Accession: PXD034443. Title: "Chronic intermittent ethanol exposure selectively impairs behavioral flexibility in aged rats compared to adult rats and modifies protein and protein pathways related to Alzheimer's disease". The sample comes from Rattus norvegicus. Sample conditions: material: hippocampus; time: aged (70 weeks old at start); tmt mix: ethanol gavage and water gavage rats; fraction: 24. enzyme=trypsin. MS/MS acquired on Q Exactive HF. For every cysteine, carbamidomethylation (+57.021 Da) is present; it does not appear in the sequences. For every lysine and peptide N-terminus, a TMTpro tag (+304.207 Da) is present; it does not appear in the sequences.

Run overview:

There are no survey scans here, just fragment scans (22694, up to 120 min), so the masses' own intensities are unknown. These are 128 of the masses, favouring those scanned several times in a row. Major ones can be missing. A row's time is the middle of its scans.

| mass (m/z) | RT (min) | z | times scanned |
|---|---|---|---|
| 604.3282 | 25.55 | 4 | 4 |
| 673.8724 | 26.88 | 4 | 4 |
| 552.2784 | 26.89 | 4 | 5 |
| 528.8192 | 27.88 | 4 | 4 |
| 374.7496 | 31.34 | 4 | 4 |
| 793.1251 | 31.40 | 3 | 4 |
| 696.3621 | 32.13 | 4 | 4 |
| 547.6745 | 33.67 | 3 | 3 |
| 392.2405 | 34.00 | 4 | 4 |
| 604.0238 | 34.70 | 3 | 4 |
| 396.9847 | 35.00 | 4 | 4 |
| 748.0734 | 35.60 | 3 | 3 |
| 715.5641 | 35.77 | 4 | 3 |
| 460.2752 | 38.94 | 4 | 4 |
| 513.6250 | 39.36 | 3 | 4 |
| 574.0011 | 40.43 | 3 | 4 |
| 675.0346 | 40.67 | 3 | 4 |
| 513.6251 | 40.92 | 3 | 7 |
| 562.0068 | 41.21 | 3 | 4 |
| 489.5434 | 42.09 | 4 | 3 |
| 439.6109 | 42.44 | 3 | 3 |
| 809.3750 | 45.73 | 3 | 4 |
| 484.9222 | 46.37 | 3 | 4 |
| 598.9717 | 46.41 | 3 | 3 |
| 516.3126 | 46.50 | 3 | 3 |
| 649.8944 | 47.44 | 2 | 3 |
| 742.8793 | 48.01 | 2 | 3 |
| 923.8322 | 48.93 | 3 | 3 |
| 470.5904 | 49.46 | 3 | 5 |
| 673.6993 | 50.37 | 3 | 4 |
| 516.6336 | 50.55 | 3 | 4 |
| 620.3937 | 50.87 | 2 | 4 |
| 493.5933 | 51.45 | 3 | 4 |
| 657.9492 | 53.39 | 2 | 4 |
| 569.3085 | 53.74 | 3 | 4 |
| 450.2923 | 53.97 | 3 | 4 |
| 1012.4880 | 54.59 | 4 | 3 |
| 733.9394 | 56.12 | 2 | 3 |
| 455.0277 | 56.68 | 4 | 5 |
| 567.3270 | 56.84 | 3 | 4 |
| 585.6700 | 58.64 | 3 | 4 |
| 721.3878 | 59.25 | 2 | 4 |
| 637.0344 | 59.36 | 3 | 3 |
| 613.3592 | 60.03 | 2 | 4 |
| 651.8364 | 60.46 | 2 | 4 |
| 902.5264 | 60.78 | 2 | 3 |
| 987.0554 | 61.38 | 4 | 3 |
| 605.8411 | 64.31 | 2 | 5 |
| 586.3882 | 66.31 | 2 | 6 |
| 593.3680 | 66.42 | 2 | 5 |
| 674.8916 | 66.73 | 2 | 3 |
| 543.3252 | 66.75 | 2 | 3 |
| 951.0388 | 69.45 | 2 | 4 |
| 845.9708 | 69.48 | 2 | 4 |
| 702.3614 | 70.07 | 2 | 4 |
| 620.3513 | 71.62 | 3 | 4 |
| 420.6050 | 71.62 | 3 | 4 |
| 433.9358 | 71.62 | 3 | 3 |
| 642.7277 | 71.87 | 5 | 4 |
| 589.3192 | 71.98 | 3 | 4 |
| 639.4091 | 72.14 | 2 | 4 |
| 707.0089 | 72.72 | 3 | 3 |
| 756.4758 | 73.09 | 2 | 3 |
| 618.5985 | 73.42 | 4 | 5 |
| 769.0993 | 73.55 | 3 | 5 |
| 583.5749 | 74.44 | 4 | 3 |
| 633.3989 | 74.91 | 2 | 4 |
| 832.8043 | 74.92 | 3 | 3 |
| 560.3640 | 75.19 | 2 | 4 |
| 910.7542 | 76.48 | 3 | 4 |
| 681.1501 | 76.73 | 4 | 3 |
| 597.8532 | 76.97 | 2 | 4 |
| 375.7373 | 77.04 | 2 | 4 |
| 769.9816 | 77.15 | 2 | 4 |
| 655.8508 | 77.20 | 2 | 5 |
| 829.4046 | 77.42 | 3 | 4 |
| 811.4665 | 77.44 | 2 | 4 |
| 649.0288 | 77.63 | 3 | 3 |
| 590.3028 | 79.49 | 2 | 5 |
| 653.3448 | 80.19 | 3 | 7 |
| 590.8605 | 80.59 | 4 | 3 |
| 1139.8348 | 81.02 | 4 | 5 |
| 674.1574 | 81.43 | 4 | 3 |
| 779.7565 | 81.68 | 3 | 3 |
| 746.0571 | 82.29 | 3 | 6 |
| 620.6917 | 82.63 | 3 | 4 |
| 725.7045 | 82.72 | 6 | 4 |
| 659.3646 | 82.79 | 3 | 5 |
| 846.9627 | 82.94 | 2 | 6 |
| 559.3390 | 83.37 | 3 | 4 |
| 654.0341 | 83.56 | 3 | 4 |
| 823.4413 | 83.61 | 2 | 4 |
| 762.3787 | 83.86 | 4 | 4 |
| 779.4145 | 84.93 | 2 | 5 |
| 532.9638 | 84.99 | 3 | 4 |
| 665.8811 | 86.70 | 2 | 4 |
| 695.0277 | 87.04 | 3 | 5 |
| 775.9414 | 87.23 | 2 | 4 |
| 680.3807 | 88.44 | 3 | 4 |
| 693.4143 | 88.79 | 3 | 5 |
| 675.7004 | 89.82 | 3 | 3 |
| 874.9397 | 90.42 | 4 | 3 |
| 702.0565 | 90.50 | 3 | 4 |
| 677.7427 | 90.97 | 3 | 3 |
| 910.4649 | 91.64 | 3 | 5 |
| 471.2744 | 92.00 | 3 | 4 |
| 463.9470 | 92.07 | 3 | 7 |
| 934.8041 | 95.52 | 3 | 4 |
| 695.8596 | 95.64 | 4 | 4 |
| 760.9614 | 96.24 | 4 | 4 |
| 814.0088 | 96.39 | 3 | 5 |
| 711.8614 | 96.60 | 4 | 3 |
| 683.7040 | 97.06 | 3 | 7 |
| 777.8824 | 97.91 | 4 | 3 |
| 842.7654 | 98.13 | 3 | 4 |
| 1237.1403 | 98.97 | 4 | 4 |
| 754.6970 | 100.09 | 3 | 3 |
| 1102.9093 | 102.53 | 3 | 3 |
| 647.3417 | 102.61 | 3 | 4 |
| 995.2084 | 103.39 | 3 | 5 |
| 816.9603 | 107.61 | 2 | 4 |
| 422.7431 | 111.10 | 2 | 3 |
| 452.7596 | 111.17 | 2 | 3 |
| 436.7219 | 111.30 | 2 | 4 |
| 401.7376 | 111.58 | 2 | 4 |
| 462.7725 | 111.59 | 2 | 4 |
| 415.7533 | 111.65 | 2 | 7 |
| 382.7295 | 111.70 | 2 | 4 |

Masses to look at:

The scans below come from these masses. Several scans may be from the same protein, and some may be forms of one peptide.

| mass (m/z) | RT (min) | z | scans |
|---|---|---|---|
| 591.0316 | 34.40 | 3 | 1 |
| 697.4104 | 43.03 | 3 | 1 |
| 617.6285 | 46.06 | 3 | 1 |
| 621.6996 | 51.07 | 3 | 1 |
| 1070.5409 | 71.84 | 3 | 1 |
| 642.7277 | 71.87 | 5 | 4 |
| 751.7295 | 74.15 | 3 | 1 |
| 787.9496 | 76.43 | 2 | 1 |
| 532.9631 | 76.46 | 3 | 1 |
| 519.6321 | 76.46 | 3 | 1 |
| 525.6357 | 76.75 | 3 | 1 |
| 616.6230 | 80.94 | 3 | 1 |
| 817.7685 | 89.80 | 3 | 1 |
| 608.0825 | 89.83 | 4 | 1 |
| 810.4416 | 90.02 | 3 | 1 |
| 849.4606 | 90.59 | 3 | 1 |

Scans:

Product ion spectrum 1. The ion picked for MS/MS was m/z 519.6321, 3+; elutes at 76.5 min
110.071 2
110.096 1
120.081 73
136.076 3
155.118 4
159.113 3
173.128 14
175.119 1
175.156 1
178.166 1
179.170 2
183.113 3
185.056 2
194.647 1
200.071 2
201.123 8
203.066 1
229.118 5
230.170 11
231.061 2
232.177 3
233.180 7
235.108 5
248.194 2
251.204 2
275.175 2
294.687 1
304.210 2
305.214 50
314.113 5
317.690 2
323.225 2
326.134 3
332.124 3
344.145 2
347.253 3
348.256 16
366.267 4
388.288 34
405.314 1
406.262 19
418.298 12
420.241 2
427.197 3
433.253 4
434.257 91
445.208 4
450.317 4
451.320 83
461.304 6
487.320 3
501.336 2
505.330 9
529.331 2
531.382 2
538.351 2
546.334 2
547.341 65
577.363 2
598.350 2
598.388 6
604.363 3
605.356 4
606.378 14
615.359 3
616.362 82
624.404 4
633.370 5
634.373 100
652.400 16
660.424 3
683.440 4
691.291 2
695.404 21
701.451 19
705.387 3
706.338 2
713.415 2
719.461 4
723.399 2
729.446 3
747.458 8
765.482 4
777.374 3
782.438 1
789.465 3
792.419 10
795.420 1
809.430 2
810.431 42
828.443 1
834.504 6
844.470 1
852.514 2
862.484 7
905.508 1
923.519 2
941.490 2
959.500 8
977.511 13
Top candidate: ELSLDD(-h2o)FK
Estimated confidence: medium, 80%
Alternatives: ELSLD(-h2o)DFK, very low, 10%
Localization is not certain.
Protein: Thioredoxin-dependent peroxide reductase, mitochondrial (Prdx3, Q9Z0V6)
Peaks accounted for under the best match: 451.320 [y1] | 598.388 [y2] | 695.404 [y3] | 810.431 [y4] | 923.519 [y5] | 434.257 [b1] | 547.341 [b2] | 634.373 [b3] | 747.458 [b4] | 862.484 [b5] | 959.500 [b6] | 792.419 [y4-H2O] | 905.508 [y5-H2O] | 529.331 [b2-H2O] | 616.362 [b3-H2O] | 729.446 [b4-H2O] | 844.470 [b5-H2O] | 941.490 [b6-H2O] | 406.262 [a1] | 606.378 [a3] | 719.461 [a4] | 173.128 [int(LS-CO)] | 183.113 [int(LS-H2O)] | 201.123 [int(LS)] | 229.118 [int(LD)] | 326.134 [int(LDD(-h2o))] | 120.081 [imm F] | 305.214 [whole tag]

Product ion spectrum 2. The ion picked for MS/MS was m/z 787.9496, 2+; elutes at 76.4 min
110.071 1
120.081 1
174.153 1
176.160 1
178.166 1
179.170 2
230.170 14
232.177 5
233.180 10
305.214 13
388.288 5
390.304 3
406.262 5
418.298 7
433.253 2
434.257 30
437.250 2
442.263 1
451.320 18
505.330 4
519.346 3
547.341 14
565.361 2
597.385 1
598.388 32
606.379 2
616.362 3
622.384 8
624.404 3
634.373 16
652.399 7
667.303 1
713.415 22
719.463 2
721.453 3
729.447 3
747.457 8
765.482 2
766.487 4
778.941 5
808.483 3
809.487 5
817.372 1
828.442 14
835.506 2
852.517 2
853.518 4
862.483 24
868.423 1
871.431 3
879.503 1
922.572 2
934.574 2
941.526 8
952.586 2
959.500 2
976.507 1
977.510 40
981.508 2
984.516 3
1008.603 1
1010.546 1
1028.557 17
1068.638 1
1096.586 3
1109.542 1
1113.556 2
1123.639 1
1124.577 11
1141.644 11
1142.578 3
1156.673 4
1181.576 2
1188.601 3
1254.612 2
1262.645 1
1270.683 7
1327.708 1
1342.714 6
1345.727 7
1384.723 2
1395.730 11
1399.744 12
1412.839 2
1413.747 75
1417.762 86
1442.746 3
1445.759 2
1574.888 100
Top candidate: ELSLDDFK
Estimated confidence: high, 99%
Protein: Thioredoxin-dependent peroxide reductase, mitochondrial (Prdx3, Q9Z0V6)
Peaks accounted for: 451.320 [y1] | 598.388 [y2] | 713.415 [y3] | 828.442 [y4] | 941.526 [y5] | 1028.557 [y6] | 1141.644 [y7] | 434.257 [b1] | 547.341 [b2] | 634.373 [b3] | 747.457 [b4] | 862.483 [b5] | 977.510 [b6] | 1124.577 [b7] | 1010.546 [y6-H2O] | 1123.639 [y7-H2O] | 616.362 [b3-H2O] | 729.447 [b4-H2O] | 959.500 [b6-H2O] | 406.262 [a1] | 519.346 [a2] | 606.379 [a3] | 719.463 [a4] | 1096.586 [a7] | 778.941 [parent-H2O²⁺] | 1574.888 [parent] | 120.081 [imm F] | 305.214 [whole tag]
Probable second peptide in the scan: LSFISVGNK [z=2] - 505.330 [b2] | 565.361 [y2] | 622.384 [y3] | 652.399 [b3] | 721.453 [y4] | 765.482 [b4] | 808.483 [y5] | 852.517 [b5] | 1008.603 [b7] | 1068.638 [y7]

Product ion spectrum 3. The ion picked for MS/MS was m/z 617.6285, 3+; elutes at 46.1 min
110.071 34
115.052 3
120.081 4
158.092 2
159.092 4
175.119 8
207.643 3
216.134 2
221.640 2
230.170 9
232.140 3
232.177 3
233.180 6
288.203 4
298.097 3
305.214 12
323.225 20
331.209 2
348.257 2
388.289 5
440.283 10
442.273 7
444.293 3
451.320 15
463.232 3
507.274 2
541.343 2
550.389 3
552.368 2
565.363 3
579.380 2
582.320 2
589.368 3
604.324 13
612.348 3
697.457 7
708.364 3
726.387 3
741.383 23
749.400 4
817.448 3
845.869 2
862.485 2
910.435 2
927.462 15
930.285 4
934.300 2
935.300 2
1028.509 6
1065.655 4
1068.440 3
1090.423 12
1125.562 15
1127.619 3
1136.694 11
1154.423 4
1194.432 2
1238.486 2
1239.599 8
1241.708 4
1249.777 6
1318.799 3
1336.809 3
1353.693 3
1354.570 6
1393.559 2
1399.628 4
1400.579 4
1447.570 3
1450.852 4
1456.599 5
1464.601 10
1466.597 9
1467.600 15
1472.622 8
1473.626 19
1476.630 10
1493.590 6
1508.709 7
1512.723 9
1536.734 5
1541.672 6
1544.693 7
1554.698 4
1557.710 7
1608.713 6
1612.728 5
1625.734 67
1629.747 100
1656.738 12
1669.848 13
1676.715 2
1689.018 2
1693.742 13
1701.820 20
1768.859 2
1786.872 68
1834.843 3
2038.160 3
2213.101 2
Top candidate: M(ox)CASSCDFVK + a sodium ion in place of a proton (+21.982 Da) (site open)
Estimated confidence: low, 40%
Alternatives: anything else, low, 60%
Protein: Lymphocyte antigen 6H (Ly6h, F1LNW6), if the peptide is right
Peaks accounted for: 451.320 [y1] | 550.389 [y2] | 697.457 [y3] | 1239.599 [y8] | 1399.628 [y9] | 1154.423 [b7] | 1090.423 [b7-CH4SO] | 120.081 [imm F] | 305.214 [whole tag]

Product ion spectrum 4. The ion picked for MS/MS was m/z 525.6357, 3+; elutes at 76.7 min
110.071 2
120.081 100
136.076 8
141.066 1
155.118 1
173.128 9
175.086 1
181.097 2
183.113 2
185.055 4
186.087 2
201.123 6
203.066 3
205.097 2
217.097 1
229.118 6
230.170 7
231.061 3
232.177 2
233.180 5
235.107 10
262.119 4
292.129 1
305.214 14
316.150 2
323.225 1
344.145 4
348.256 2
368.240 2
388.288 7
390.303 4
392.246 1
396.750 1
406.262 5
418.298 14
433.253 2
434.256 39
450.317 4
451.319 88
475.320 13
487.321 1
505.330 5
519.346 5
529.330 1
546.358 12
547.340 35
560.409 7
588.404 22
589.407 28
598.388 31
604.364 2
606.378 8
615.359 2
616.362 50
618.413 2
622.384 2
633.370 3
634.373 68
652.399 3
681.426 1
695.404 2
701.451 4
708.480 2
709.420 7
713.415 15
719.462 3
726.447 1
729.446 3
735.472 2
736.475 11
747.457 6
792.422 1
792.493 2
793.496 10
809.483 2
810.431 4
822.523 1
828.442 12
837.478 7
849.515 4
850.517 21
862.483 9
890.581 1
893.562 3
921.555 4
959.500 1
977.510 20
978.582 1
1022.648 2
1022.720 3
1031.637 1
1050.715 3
The same neutral mass as scan 2, in a different charge state and at about the same time. Shared peaks include that scan's b3, b4, b5, b6, y1, y2, y3 and y4.
Top candidate: ELSLDDFK
Estimated confidence: high, 99%
Protein: Thioredoxin-dependent peroxide reductase, mitochondrial (Prdx3, Q9Z0V6)
Peaks accounted for: 451.319 [y1] | 598.388 [y2] | 713.415 [y3] | 828.442 [y4] | 434.256 [b1] | 547.340 [b2] | 634.373 [b3] | 747.457 [b4] | 862.483 [b5] | 977.510 [b6] | 695.404 [y3-H2O] | 810.431 [y4-H2O] | 529.330 [b2-H2O] | 616.362 [b3-H2O] | 729.446 [b4-H2O] | 959.500 [b6-H2O] | 406.262 [a1] | 519.346 [a2] | 606.378 [a3] | 719.462 [a4] | 173.128 [int(LS-CO)] | 183.113 [int(LS-H2O)] | 201.123 [int(LS)] | 203.066 [int(DD-CO)] | 229.118 [int(LD)] | 231.061 [int(DD)] | 316.150 [int(SLD)] | 344.145 [int(LDD)] | 120.081 [imm F] | 305.214 [whole tag]

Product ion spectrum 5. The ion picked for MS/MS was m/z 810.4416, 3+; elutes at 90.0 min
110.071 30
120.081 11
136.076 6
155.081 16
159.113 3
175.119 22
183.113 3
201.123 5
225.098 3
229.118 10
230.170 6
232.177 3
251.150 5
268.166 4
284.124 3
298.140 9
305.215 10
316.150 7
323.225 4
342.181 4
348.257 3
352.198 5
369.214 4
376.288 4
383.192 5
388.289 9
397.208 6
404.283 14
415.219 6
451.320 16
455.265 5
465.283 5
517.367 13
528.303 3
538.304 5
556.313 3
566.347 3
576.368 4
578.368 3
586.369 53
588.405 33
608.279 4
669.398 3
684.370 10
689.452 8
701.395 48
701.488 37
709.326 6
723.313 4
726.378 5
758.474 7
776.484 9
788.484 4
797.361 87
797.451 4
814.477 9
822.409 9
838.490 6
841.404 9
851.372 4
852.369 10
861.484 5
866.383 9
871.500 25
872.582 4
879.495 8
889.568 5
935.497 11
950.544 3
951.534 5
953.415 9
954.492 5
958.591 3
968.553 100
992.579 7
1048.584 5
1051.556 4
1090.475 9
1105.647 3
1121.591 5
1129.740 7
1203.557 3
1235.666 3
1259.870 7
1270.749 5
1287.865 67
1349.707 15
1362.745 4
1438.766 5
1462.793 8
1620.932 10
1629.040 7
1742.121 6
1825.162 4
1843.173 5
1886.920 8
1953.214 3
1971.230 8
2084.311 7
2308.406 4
Top candidate: GTLLSLSEQELLDCDK
Estimated confidence: fairly high, 90%
Protein: Cathepsin F (Ctsf, Q499S6)
Peaks accounted for: 451.320 [y1] | 566.347 [y2] | 726.378 [y3] | 841.404 [y4] | 954.492 [y5] | 576.368 [b3] | 689.452 [b4] | 776.484 [b5] | 889.568 [b6] | 1105.647 [b8] | 1362.745 [b10] | 758.474 [b5-H2O] | 958.591 [b7-H2O] | 305.215 [whole tag]

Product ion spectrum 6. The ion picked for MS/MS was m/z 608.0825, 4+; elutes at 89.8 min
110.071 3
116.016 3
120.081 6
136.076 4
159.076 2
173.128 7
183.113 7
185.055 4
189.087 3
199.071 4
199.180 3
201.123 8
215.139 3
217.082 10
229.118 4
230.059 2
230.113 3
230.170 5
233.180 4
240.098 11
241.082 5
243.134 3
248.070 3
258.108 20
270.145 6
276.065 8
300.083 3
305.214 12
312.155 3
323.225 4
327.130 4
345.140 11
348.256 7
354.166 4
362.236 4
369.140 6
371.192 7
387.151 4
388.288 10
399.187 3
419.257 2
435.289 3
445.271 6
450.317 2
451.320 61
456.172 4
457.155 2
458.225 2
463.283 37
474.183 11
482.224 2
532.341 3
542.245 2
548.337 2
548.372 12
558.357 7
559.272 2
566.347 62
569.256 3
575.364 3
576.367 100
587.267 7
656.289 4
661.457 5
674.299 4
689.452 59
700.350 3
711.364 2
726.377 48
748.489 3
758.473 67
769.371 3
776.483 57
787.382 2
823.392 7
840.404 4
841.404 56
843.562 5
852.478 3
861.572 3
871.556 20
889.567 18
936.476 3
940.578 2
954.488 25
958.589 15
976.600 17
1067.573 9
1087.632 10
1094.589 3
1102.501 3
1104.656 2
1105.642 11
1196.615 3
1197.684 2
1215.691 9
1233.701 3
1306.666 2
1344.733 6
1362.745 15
The same neutral mass as scan 5, at another charge and at about the same time. Shared peaks include that scan's b6, b8, b10, y1, y2, y3, y4 and y5.
Top candidate: GTLLSLSEQELLDCDK
Estimated confidence: high, 99%
Protein: Cathepsin F (Ctsf, Q499S6)
Peaks accounted for: 451.320 [y1] | 566.347 [y2] | 726.377 [y3] | 841.404 [y4] | 954.488 [y5] | 1067.573 [y6] | 1196.615 [y7] | 362.236 [b1] | 463.283 [b2] | 576.367 [b3] | 689.452 [b4] | 776.483 [b5] | 889.567 [b6] | 976.600 [b7] | 1105.642 [b8] | 1233.701 [b9] | 1362.745 [b10] | 548.337 [y2-H2O] | 823.392 [y4-H2O] | 936.476 [y5-H2O] | 1306.666 [y8-H2O] | 445.271 [b2-H2O] | 558.357 [b3-H2O] | 758.473 [b5-H2O] | 871.556 [b6-H2O] | 958.589 [b7-H2O] | 1087.632 [b8-H2O] | 1215.691 [b9-H2O] | 1344.733 [b10-H2O] | 435.289 [a2] | 548.372 [a3] | 661.457 [a4] | 748.489 [a5] | 861.572 [a6] | 173.128 [int(LS-CO)] | 183.113 [int(LS-H2O)] | 189.087 [int(SE-CO)] | 199.071 [int(SE-H2O)] | 201.123 [int(LS)] | 215.139 [int(TL)] | 217.082 [int(SE)] | 229.118 [int(LD)] | 230.113 [int(EQ-CO)] | 240.098 [int(EQ-H2O)] | 243.134 [int(EL)] | 248.070 [int(DC-CO)] | 258.108 [int(EQ)] | 276.065 [int(DC)] | 327.130 [int(SEQ-H2O)] | 345.140 [int(SEQ)] | 369.140 [int(EQE-H2O)] | 371.192 [int(QEL)] | 387.151 [int(EQE)] | 458.225 [int(LSEQ)] | 474.183 [int(SEQE)] | 305.214 [whole tag]

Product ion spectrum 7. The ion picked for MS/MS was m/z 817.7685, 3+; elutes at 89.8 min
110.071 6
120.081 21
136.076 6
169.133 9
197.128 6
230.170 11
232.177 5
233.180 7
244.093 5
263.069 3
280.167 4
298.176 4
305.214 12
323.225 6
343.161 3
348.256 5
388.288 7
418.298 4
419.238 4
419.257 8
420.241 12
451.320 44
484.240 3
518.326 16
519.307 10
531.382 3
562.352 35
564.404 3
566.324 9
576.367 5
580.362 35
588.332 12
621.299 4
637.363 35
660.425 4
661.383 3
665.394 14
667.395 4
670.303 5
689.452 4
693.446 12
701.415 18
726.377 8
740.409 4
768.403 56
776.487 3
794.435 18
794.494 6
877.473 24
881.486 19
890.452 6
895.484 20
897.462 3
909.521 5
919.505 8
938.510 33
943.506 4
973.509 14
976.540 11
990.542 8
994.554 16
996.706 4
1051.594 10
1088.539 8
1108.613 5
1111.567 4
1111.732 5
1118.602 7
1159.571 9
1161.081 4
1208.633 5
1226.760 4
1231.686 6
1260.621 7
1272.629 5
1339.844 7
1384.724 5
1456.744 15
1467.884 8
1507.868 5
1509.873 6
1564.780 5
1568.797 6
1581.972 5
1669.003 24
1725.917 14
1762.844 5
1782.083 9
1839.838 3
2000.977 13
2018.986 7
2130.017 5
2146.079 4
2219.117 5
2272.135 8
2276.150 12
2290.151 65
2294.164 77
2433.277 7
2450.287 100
Top candidate: no peptide assigned

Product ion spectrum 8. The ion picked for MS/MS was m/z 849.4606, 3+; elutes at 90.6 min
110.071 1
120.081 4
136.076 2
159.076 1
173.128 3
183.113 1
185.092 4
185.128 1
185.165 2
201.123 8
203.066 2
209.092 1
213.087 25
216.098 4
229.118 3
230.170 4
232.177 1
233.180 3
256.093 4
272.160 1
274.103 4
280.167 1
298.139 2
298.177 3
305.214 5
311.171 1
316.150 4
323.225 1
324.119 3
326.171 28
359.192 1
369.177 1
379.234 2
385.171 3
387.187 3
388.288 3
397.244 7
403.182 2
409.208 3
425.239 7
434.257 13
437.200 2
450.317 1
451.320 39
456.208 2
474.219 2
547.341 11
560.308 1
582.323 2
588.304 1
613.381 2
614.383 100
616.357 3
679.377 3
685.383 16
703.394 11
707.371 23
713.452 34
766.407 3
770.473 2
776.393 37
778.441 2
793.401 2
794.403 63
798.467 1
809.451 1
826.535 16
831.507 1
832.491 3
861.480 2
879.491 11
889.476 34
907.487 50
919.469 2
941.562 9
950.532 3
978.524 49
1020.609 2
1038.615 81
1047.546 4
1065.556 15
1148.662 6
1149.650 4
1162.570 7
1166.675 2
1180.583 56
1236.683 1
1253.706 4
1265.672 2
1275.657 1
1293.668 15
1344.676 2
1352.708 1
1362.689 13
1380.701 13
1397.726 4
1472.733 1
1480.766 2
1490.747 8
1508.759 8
Top candidate: ELCSLASDLSQPDLVYK
Estimated confidence: high, 99%
Protein: Ecm29 proteasome adaptor and scaffold (Ecpas, A0A8I6A123)
Peaks accounted for: 451.320 [y1] | 614.383 [y2] | 713.452 [y3] | 826.535 [y4] | 941.562 [y5] | 1038.615 [y6] | 1166.675 [y7] | 1253.706 [y8] | 434.257 [b1] | 547.341 [b2] | 707.371 [b3] | 794.403 [b4] | 907.487 [b5] | 978.524 [b6] | 1065.556 [b7] | 1180.583 [b8] | 1293.668 [b9] | 1380.701 [b10] | 1508.759 [b11] | 1020.609 [y6-H2O] | 1148.662 [y7-H2O] | 1149.650 [y7-NH3] | 1236.683 [y8-NH3] | 776.393 [b4-H2O] | 889.476 [b5-H2O] | 1047.546 [b7-H2O] | 1162.570 [b8-H2O] | 1275.657 [b9-H2O] | 1362.689 [b10-H2O] | 1490.747 [b11-H2O] | 679.377 [a3] | 766.407 [a4] | 879.491 [a5] | 950.532 [a6] | 1265.672 [a9] | 1352.708 [a10] | 1480.766 [a11] | 159.076 [int(AS)] | 173.128 [int(SL-CO)] | 183.113 [int(SL-H2O)] | 185.092 [int(PD-CO)] | 185.128 [int(LA)] | 201.123 [int(SL)] | 203.066 [int(SD)] | 213.087 [int(PD)] | 216.098 [int(SQ)] | 229.118 [int(DL)] | 256.093 [int(ASD-H2O)] | 272.160 [int(SLA)] | 274.103 [int(ASD)] | 298.139 [int(SDL-H2O)] | 316.150 [int(SDL)] | 326.171 [int(PDL)] | 359.192 [int(SLAS)] | 387.187 [int(LASD)] | 403.182 [int(SDLS)] | 425.239 [int(PDLV)] | 588.304 [int(PDLVY)] | 136.076 [imm Y] | 305.214 [whole tag]

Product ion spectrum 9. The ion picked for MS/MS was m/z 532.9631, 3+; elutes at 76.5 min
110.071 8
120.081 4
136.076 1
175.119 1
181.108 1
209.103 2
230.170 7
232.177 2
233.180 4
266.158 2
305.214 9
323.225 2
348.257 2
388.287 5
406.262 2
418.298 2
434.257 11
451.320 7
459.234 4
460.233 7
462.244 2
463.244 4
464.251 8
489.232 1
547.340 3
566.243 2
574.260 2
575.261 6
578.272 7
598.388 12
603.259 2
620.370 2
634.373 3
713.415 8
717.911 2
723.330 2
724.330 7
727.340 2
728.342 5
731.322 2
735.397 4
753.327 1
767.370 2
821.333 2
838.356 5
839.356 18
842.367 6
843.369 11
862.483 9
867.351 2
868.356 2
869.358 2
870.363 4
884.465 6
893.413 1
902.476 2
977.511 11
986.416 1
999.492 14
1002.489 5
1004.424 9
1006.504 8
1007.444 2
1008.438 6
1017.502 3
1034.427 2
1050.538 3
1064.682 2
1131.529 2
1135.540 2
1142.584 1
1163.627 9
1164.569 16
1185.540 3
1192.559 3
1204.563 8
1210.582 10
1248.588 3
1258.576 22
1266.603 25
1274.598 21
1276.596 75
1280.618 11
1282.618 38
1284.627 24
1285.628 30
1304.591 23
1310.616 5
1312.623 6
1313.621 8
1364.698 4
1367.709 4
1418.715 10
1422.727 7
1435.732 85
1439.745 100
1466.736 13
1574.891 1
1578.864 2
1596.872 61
Top candidate: ELSLDDFK plus a sodium ion in place of a proton (+21.982 Da), site not determined
Estimated confidence: low, 40%
Alternatives: anything else, low, 60%
Protein: Thioredoxin-dependent peroxide reductase, mitochondrial (Prdx3, Q9Z0V6), if the peptide is right
Peaks accounted for: 451.320 [y1] | 598.388 [y2] | 713.415 [y3] | 1050.538 [y6] | 1163.627 [y7] | 434.257 [b1] | 547.340 [b2] | 634.373 [b3] | 884.465 [b5] | 999.492 [b6] | 406.262 [a1] | 1596.872 [parent] | 120.081 [imm F] | 305.214 [whole tag]

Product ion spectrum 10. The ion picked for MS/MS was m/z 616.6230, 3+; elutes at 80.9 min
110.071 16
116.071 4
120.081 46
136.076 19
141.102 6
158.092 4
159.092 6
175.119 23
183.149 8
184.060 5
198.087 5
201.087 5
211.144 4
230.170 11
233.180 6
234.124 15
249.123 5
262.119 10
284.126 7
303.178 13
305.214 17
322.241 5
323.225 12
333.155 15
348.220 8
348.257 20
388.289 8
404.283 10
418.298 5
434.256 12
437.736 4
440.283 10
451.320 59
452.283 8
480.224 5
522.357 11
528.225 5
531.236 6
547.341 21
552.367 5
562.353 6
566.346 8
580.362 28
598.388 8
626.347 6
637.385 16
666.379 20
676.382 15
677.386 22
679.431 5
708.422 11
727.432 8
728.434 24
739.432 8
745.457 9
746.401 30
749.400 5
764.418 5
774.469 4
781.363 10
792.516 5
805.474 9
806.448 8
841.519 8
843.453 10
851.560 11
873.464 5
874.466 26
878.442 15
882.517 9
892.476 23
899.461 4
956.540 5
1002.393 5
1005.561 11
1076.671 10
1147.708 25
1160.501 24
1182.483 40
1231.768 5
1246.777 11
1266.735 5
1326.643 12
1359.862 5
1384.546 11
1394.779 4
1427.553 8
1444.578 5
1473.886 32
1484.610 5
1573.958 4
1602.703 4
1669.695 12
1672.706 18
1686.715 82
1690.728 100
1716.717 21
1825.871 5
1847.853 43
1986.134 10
Top candidate: no confident match

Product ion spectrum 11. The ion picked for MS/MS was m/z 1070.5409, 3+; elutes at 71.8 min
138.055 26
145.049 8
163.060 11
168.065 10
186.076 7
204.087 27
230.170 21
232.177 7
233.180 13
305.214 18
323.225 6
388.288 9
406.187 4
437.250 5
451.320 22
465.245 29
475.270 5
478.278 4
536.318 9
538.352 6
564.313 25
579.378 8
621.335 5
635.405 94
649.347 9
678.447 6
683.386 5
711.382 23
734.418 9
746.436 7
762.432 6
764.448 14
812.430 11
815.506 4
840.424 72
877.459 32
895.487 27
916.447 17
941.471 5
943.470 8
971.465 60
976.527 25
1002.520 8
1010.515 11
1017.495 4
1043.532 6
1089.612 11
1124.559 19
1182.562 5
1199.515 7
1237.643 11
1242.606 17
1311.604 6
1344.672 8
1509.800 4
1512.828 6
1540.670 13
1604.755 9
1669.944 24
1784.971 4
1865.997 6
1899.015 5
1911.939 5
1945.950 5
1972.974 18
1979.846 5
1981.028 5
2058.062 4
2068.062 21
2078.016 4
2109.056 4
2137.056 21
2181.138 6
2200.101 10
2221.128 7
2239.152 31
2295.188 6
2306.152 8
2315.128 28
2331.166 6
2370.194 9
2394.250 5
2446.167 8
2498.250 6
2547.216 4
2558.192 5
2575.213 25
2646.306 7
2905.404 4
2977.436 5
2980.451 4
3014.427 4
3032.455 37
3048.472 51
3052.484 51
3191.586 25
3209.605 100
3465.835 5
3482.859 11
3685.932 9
Top candidate: CVFEMPNENDKLNDMEPSK
Estimated confidence: high, 99%
Protein: Vesicle-associated membrane protein-associated protein A (Vapa, Q9Z270)
Peaks accounted for: 451.320 [y1] | 538.352 [y2] | 635.405 [y3] | 764.448 [y4] | 895.487 [y5] | 1010.515 [y6] | 1124.559 [y7] | 1237.643 [y8] | 1669.944 [y9] | 1784.971 [y10] | 1899.015 [y11] | 2239.152 [y14] | 2370.194 [y15] | 2646.306 [y17] | 465.245 [b1] | 564.313 [b2] | 711.382 [b3] | 840.424 [b4] | 971.465 [b5] | 1182.562 [b7] | 1311.604 [b8] | 1540.670 [b10] | 1972.974 [b11] | 1043.532 [b12²⁺] | 2200.101 [b13] | 2315.128 [b14] | 2446.167 [b15] | 2575.213 [b16] | 746.436 [y4-H2O] | 2221.128 [y14-H2O] | 2068.062 [b12-H2O] | 2558.192 [b16-NH3] | 437.250 [a1] | 536.318 [a2] | 683.386 [a3] | 812.430 [a4] | 943.470 [a5] | 2547.216 [a16] | 3209.605 [parent] | 1002.520 [int(PNENDK)] | 305.214 [whole tag]

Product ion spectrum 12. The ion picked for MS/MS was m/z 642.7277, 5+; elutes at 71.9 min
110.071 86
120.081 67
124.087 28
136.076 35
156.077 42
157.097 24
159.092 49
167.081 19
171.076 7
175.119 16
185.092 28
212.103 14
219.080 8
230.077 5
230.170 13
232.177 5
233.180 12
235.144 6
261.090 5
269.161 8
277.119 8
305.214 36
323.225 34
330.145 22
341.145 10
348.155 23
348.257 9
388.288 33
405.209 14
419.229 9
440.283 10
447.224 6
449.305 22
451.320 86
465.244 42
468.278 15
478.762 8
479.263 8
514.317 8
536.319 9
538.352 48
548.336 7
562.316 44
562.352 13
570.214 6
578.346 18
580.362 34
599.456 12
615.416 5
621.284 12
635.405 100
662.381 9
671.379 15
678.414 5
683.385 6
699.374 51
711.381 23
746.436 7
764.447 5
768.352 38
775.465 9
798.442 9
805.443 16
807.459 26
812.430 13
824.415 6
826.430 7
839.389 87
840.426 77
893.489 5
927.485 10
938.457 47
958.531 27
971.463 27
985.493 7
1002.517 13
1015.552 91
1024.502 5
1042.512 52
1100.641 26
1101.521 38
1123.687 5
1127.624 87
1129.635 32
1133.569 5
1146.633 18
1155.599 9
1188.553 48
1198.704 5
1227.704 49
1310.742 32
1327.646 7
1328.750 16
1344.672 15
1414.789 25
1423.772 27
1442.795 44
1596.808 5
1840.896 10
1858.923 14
The same neutral mass as scan 11, in a different charge state and at about the same time. Shared peaks include that scan's b1, b3, b4, b5, y1, y2, y3 and y4.
Top candidate: CVFEMPNENDKLNDMEPSK
Estimated confidence: fairly high, 90%
Protein: Vesicle-associated membrane protein-associated protein A (Vapa, Q9Z270)
Peaks accounted for: 451.320 [y1] | 538.352 [y2] | 635.405 [y3] | 764.447 [y4] | 465.244 [b1] | 711.381 [b3] | 840.426 [b4] | 971.463 [b5] | 746.436 [y4-H2O] | 536.319 [a2] | 683.385 [a3] | 812.430 [a4] | 341.145 [int(PNE)] | 570.214 [int(PNEND)] | 662.381 [int(NDK)] | 775.465 [int(NDKL)] | 1002.517 [int(PNENDK)] | 120.081 [imm F] | 305.214 [whole tag]

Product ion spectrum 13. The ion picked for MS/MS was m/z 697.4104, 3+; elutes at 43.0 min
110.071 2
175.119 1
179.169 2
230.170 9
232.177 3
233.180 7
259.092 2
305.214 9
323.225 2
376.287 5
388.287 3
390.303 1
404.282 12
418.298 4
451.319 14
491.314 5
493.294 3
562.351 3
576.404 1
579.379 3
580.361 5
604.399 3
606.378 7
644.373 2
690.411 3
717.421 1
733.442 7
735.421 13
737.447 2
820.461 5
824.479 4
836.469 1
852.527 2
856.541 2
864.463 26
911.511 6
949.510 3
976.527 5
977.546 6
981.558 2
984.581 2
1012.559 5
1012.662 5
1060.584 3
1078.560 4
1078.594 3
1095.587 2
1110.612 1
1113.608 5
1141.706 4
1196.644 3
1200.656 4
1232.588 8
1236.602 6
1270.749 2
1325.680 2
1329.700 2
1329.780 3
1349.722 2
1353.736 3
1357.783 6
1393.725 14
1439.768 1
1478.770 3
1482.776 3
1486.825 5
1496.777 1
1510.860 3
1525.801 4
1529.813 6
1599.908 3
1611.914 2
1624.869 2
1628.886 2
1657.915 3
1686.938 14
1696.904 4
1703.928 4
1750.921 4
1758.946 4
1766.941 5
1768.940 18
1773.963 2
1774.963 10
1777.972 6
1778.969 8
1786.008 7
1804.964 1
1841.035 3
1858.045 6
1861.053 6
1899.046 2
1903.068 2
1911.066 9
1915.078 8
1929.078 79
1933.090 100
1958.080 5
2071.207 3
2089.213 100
Top candidate: VSIESEEKEK
Estimated confidence: fairly high, 90%
Protein: Arginyl-tRNA--protein transferase 1 (Ate1, A0A8I6AL43)
Peaks accounted for: 451.319 [y1] | 580.361 [y2] | 1012.662 [y3] | 1141.706 [y4] | 1270.749 [y5] | 1357.783 [y6] | 1486.825 [y7] | 1599.908 [y8] | 1686.938 [y9] | 404.282 [b1] | 491.314 [b2] | 604.399 [b3] | 733.442 [b4] | 949.510 [b6] | 1078.560 [b7] | 1510.860 [b8] | 562.351 [y2-H2O] | 376.287 [a1] | 576.404 [a3] | 305.214 [whole tag]

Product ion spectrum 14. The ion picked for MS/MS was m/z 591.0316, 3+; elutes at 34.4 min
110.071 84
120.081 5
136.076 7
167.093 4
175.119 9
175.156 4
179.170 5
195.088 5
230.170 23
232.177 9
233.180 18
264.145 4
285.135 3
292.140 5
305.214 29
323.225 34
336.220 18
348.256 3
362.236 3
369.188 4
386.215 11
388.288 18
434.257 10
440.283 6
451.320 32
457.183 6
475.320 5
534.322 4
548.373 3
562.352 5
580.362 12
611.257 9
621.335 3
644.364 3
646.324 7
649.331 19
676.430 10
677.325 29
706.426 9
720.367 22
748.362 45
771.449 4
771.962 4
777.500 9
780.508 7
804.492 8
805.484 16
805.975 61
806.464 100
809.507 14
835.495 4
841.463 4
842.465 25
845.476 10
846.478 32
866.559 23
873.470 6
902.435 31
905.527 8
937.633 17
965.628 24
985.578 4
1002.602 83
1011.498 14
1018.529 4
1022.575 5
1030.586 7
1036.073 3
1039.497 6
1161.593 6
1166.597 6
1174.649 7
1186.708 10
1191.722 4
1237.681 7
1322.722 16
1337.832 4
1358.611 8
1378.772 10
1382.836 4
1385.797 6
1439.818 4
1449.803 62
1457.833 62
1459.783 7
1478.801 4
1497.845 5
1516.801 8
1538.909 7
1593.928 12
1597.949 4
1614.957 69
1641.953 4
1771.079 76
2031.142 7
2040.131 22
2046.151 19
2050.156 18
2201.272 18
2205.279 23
Top candidate: EKVPEEK
Estimated confidence: fairly high, 95%
Protein: Protein cordon-bleu (Cobl, D3ZUI5)
Peaks accounted for: 451.320 [y1] | 580.362 [y2] | 806.464 [y4] | 905.527 [y5] | 1337.832 [y6] | 434.257 [b1] | 866.559 [b2] | 965.628 [b3] | 1191.722 [b5] | 562.352 [y2-H2O] | 937.633 [a3] | 1771.079 [parent] | 305.214 [whole tag]

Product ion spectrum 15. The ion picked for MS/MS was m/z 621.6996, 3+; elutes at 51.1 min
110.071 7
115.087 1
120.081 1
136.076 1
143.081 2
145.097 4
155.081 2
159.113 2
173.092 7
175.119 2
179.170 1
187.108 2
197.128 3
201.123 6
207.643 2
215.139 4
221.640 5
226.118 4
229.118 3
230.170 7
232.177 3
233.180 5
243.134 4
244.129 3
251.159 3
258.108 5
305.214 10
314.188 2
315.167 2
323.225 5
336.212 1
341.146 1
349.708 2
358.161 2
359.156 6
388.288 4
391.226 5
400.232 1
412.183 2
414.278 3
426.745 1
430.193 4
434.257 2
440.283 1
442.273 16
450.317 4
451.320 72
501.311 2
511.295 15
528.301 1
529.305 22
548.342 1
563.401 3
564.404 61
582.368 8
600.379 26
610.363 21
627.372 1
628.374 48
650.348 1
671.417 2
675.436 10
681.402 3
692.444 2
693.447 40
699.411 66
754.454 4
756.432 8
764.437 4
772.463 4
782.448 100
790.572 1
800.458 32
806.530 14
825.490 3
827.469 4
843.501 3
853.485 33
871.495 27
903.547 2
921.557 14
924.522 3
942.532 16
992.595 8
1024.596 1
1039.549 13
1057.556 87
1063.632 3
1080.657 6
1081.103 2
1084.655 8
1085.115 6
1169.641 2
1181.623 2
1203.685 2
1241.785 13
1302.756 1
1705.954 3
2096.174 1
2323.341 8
Top candidate: HSVATAADLELK
Estimated confidence: high, 99%
Protein: Ecm29 proteasome adaptor and scaffold (Ecpas, A0A8I6A123)
Peaks accounted for: 451.320 [y1] | 564.404 [y2] | 693.447 [y3] | 806.530 [y4] | 921.557 [y5] | 992.595 [y6] | 1063.632 [y7] | 442.273 [b1] | 221.640 [b1²⁺] | 529.305 [b2] | 628.374 [b3] | 699.411 [b4] | 800.458 [b5] | 871.495 [b6] | 942.532 [b7] | 1057.556 [b8] | 650.348 [b10²⁺] | 675.436 [y3-H2O] | 903.547 [y5-H2O] | 511.295 [b2-H2O] | 610.363 [b3-H2O] | 681.402 [b4-H2O] | 782.448 [b5-H2O] | 853.485 [b6-H2O] | 924.522 [b7-H2O] | 1039.549 [b8-H2O] | 414.278 [a1] | 501.311 [a2] | 600.379 [a3] | 671.417 [a4] | 772.463 [a5] | 843.501 [a6] | 115.087 [int(AA-CO)] | 143.081 [int(AA)] | 145.097 [int(AT-CO)] | 155.081 [int(AT-H2O)] | 159.113 [int(SV-CO)] | 173.092 [int(AT)] | 187.108 [int(SV)] | 201.123 [int(DL-CO)] | 215.139 [int(LE-CO)] | 226.118 [int(ATA-H2O)] | 229.118 [int(DL)] | 243.134 [int(LE)] | 244.129 [int(ATA)] | 258.108 [int(AAD)] | 315.167 [int(ATAA)] | 358.161 [int(DLE)] | 359.156 [int(TAAD)] | 110.071 [imm H] | 305.214 [whole tag]

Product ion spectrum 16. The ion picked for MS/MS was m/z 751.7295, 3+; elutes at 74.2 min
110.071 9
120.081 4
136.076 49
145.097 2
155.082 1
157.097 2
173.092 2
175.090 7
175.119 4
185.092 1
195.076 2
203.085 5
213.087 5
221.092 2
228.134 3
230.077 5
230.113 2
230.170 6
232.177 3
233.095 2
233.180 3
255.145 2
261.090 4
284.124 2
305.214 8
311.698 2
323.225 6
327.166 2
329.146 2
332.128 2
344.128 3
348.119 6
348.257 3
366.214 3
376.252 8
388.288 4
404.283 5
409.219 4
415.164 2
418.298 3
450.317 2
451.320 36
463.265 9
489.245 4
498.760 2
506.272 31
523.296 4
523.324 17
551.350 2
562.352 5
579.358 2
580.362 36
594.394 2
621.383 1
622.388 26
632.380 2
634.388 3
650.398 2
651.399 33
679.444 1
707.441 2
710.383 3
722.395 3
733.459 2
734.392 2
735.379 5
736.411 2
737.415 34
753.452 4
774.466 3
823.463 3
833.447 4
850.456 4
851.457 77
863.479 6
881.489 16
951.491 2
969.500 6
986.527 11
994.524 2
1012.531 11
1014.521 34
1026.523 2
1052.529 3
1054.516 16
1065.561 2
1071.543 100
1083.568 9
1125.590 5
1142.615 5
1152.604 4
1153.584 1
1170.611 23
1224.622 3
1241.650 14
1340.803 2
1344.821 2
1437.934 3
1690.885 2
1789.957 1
Top candidate: AFVDNYGVAMETAEK
Estimated confidence: high, 99%
Protein: Breakpoint cluster region protein (Bcr, F1LXF1)
Peaks accounted for: 451.320 [y1] | 580.362 [y2] | 651.399 [y3] | 881.489 [y5] | 1012.531 [y6] | 1083.568 [y7] | 376.252 [b1] | 523.324 [b2] | 622.388 [b3] | 737.415 [b4] | 851.457 [b5] | 1014.521 [b6] | 1071.543 [b7] | 1170.611 [b8] | 1241.650 [b9] | 562.352 [y2-H2O] | 863.479 [y5-H2O] | 994.524 [y6-H2O] | 1065.561 [y7-H2O] | 833.447 [b5-H2O] | 1054.516 [b7-NH3] | 1152.604 [b8-H2O] | 1153.584 [b8-NH3] | 1224.622 [b9-NH3] | 348.257 [a1] | 594.394 [a3] | 823.463 [a5] | 986.527 [a6] | 1142.615 [a8] | 145.097 [int(TA-CO)] | 155.082 [int(TA-H2O)] | 157.097 [int(GV)] | 173.092 [int(TA)] | 175.090 [int(AM-CO)] | 203.085 [int(AM)] | 221.092 [int(YG)] | 228.134 [int(GVA)] | 230.077 [int(DN)] | 233.095 [int(ME-CO)] | 261.090 [int(ME)] | 329.146 [int(VDN)] | 332.128 [int(AME)] | 120.081 [imm F] | 136.076 [imm Y] | 305.214 [whole tag]

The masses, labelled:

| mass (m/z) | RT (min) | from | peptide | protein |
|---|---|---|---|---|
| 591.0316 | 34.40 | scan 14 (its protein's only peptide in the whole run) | EKVPEEK | Cobl (rests on one peptide) |
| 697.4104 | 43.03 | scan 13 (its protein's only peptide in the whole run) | VSIESEEKEK | Ate1 (rests on one peptide) |
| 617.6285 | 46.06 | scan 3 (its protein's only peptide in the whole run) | M(ox)CASSCDFVK and a sodium ion in place of a proton (+21.982 Da), position not fixed by the fragments (only a guess) | Ly6h, if the peptide is right (rests on one peptide) |
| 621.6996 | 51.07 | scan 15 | HSVATAADLELK | Ecpas |
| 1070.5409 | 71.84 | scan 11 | CVFEMPNENDKLNDMEPSK | Vapa |
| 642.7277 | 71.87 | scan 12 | CVFEMPNENDKLNDMEPSK | Vapa |
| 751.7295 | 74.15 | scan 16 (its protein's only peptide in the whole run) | AFVDNYGVAMETAEK | Bcr (rests on one peptide) |
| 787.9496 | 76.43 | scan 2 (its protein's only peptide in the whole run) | ELSLDDFK | Prdx3 (rests on one peptide) |
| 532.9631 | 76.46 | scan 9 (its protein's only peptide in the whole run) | ELSLDDFK, carrying a sodium ion in place of a proton (+21.982 Da) at an undetermined site (only a guess) | Prdx3, if the peptide is right (rests on one peptide) |
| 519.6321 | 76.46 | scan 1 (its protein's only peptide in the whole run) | ELSLDD(-h2o)FK (site uncertain) | Prdx3 (rests on one peptide) |
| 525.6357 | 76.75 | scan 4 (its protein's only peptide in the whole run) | ELSLDDFK | Prdx3 (rests on one peptide) |
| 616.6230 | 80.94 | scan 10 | unassigned | - |
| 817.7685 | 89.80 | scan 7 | unassigned | - |
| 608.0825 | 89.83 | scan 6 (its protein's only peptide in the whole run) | GTLLSLSEQELLDCDK | Ctsf (rests on one peptide) |
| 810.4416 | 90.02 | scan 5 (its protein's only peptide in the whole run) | GTLLSLSEQELLDCDK | Ctsf (rests on one peptide) |
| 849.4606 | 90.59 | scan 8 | ELCSLASDLSQPDLVYK | Ecpas |

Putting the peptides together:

- Scans 8 and 15: 2 peptides of Ecm29 proteasome adaptor and scaffold (Ecpas, A0A8I6A123). These scans cover residues 313-324 and 1107-1123 of its 1884 residues.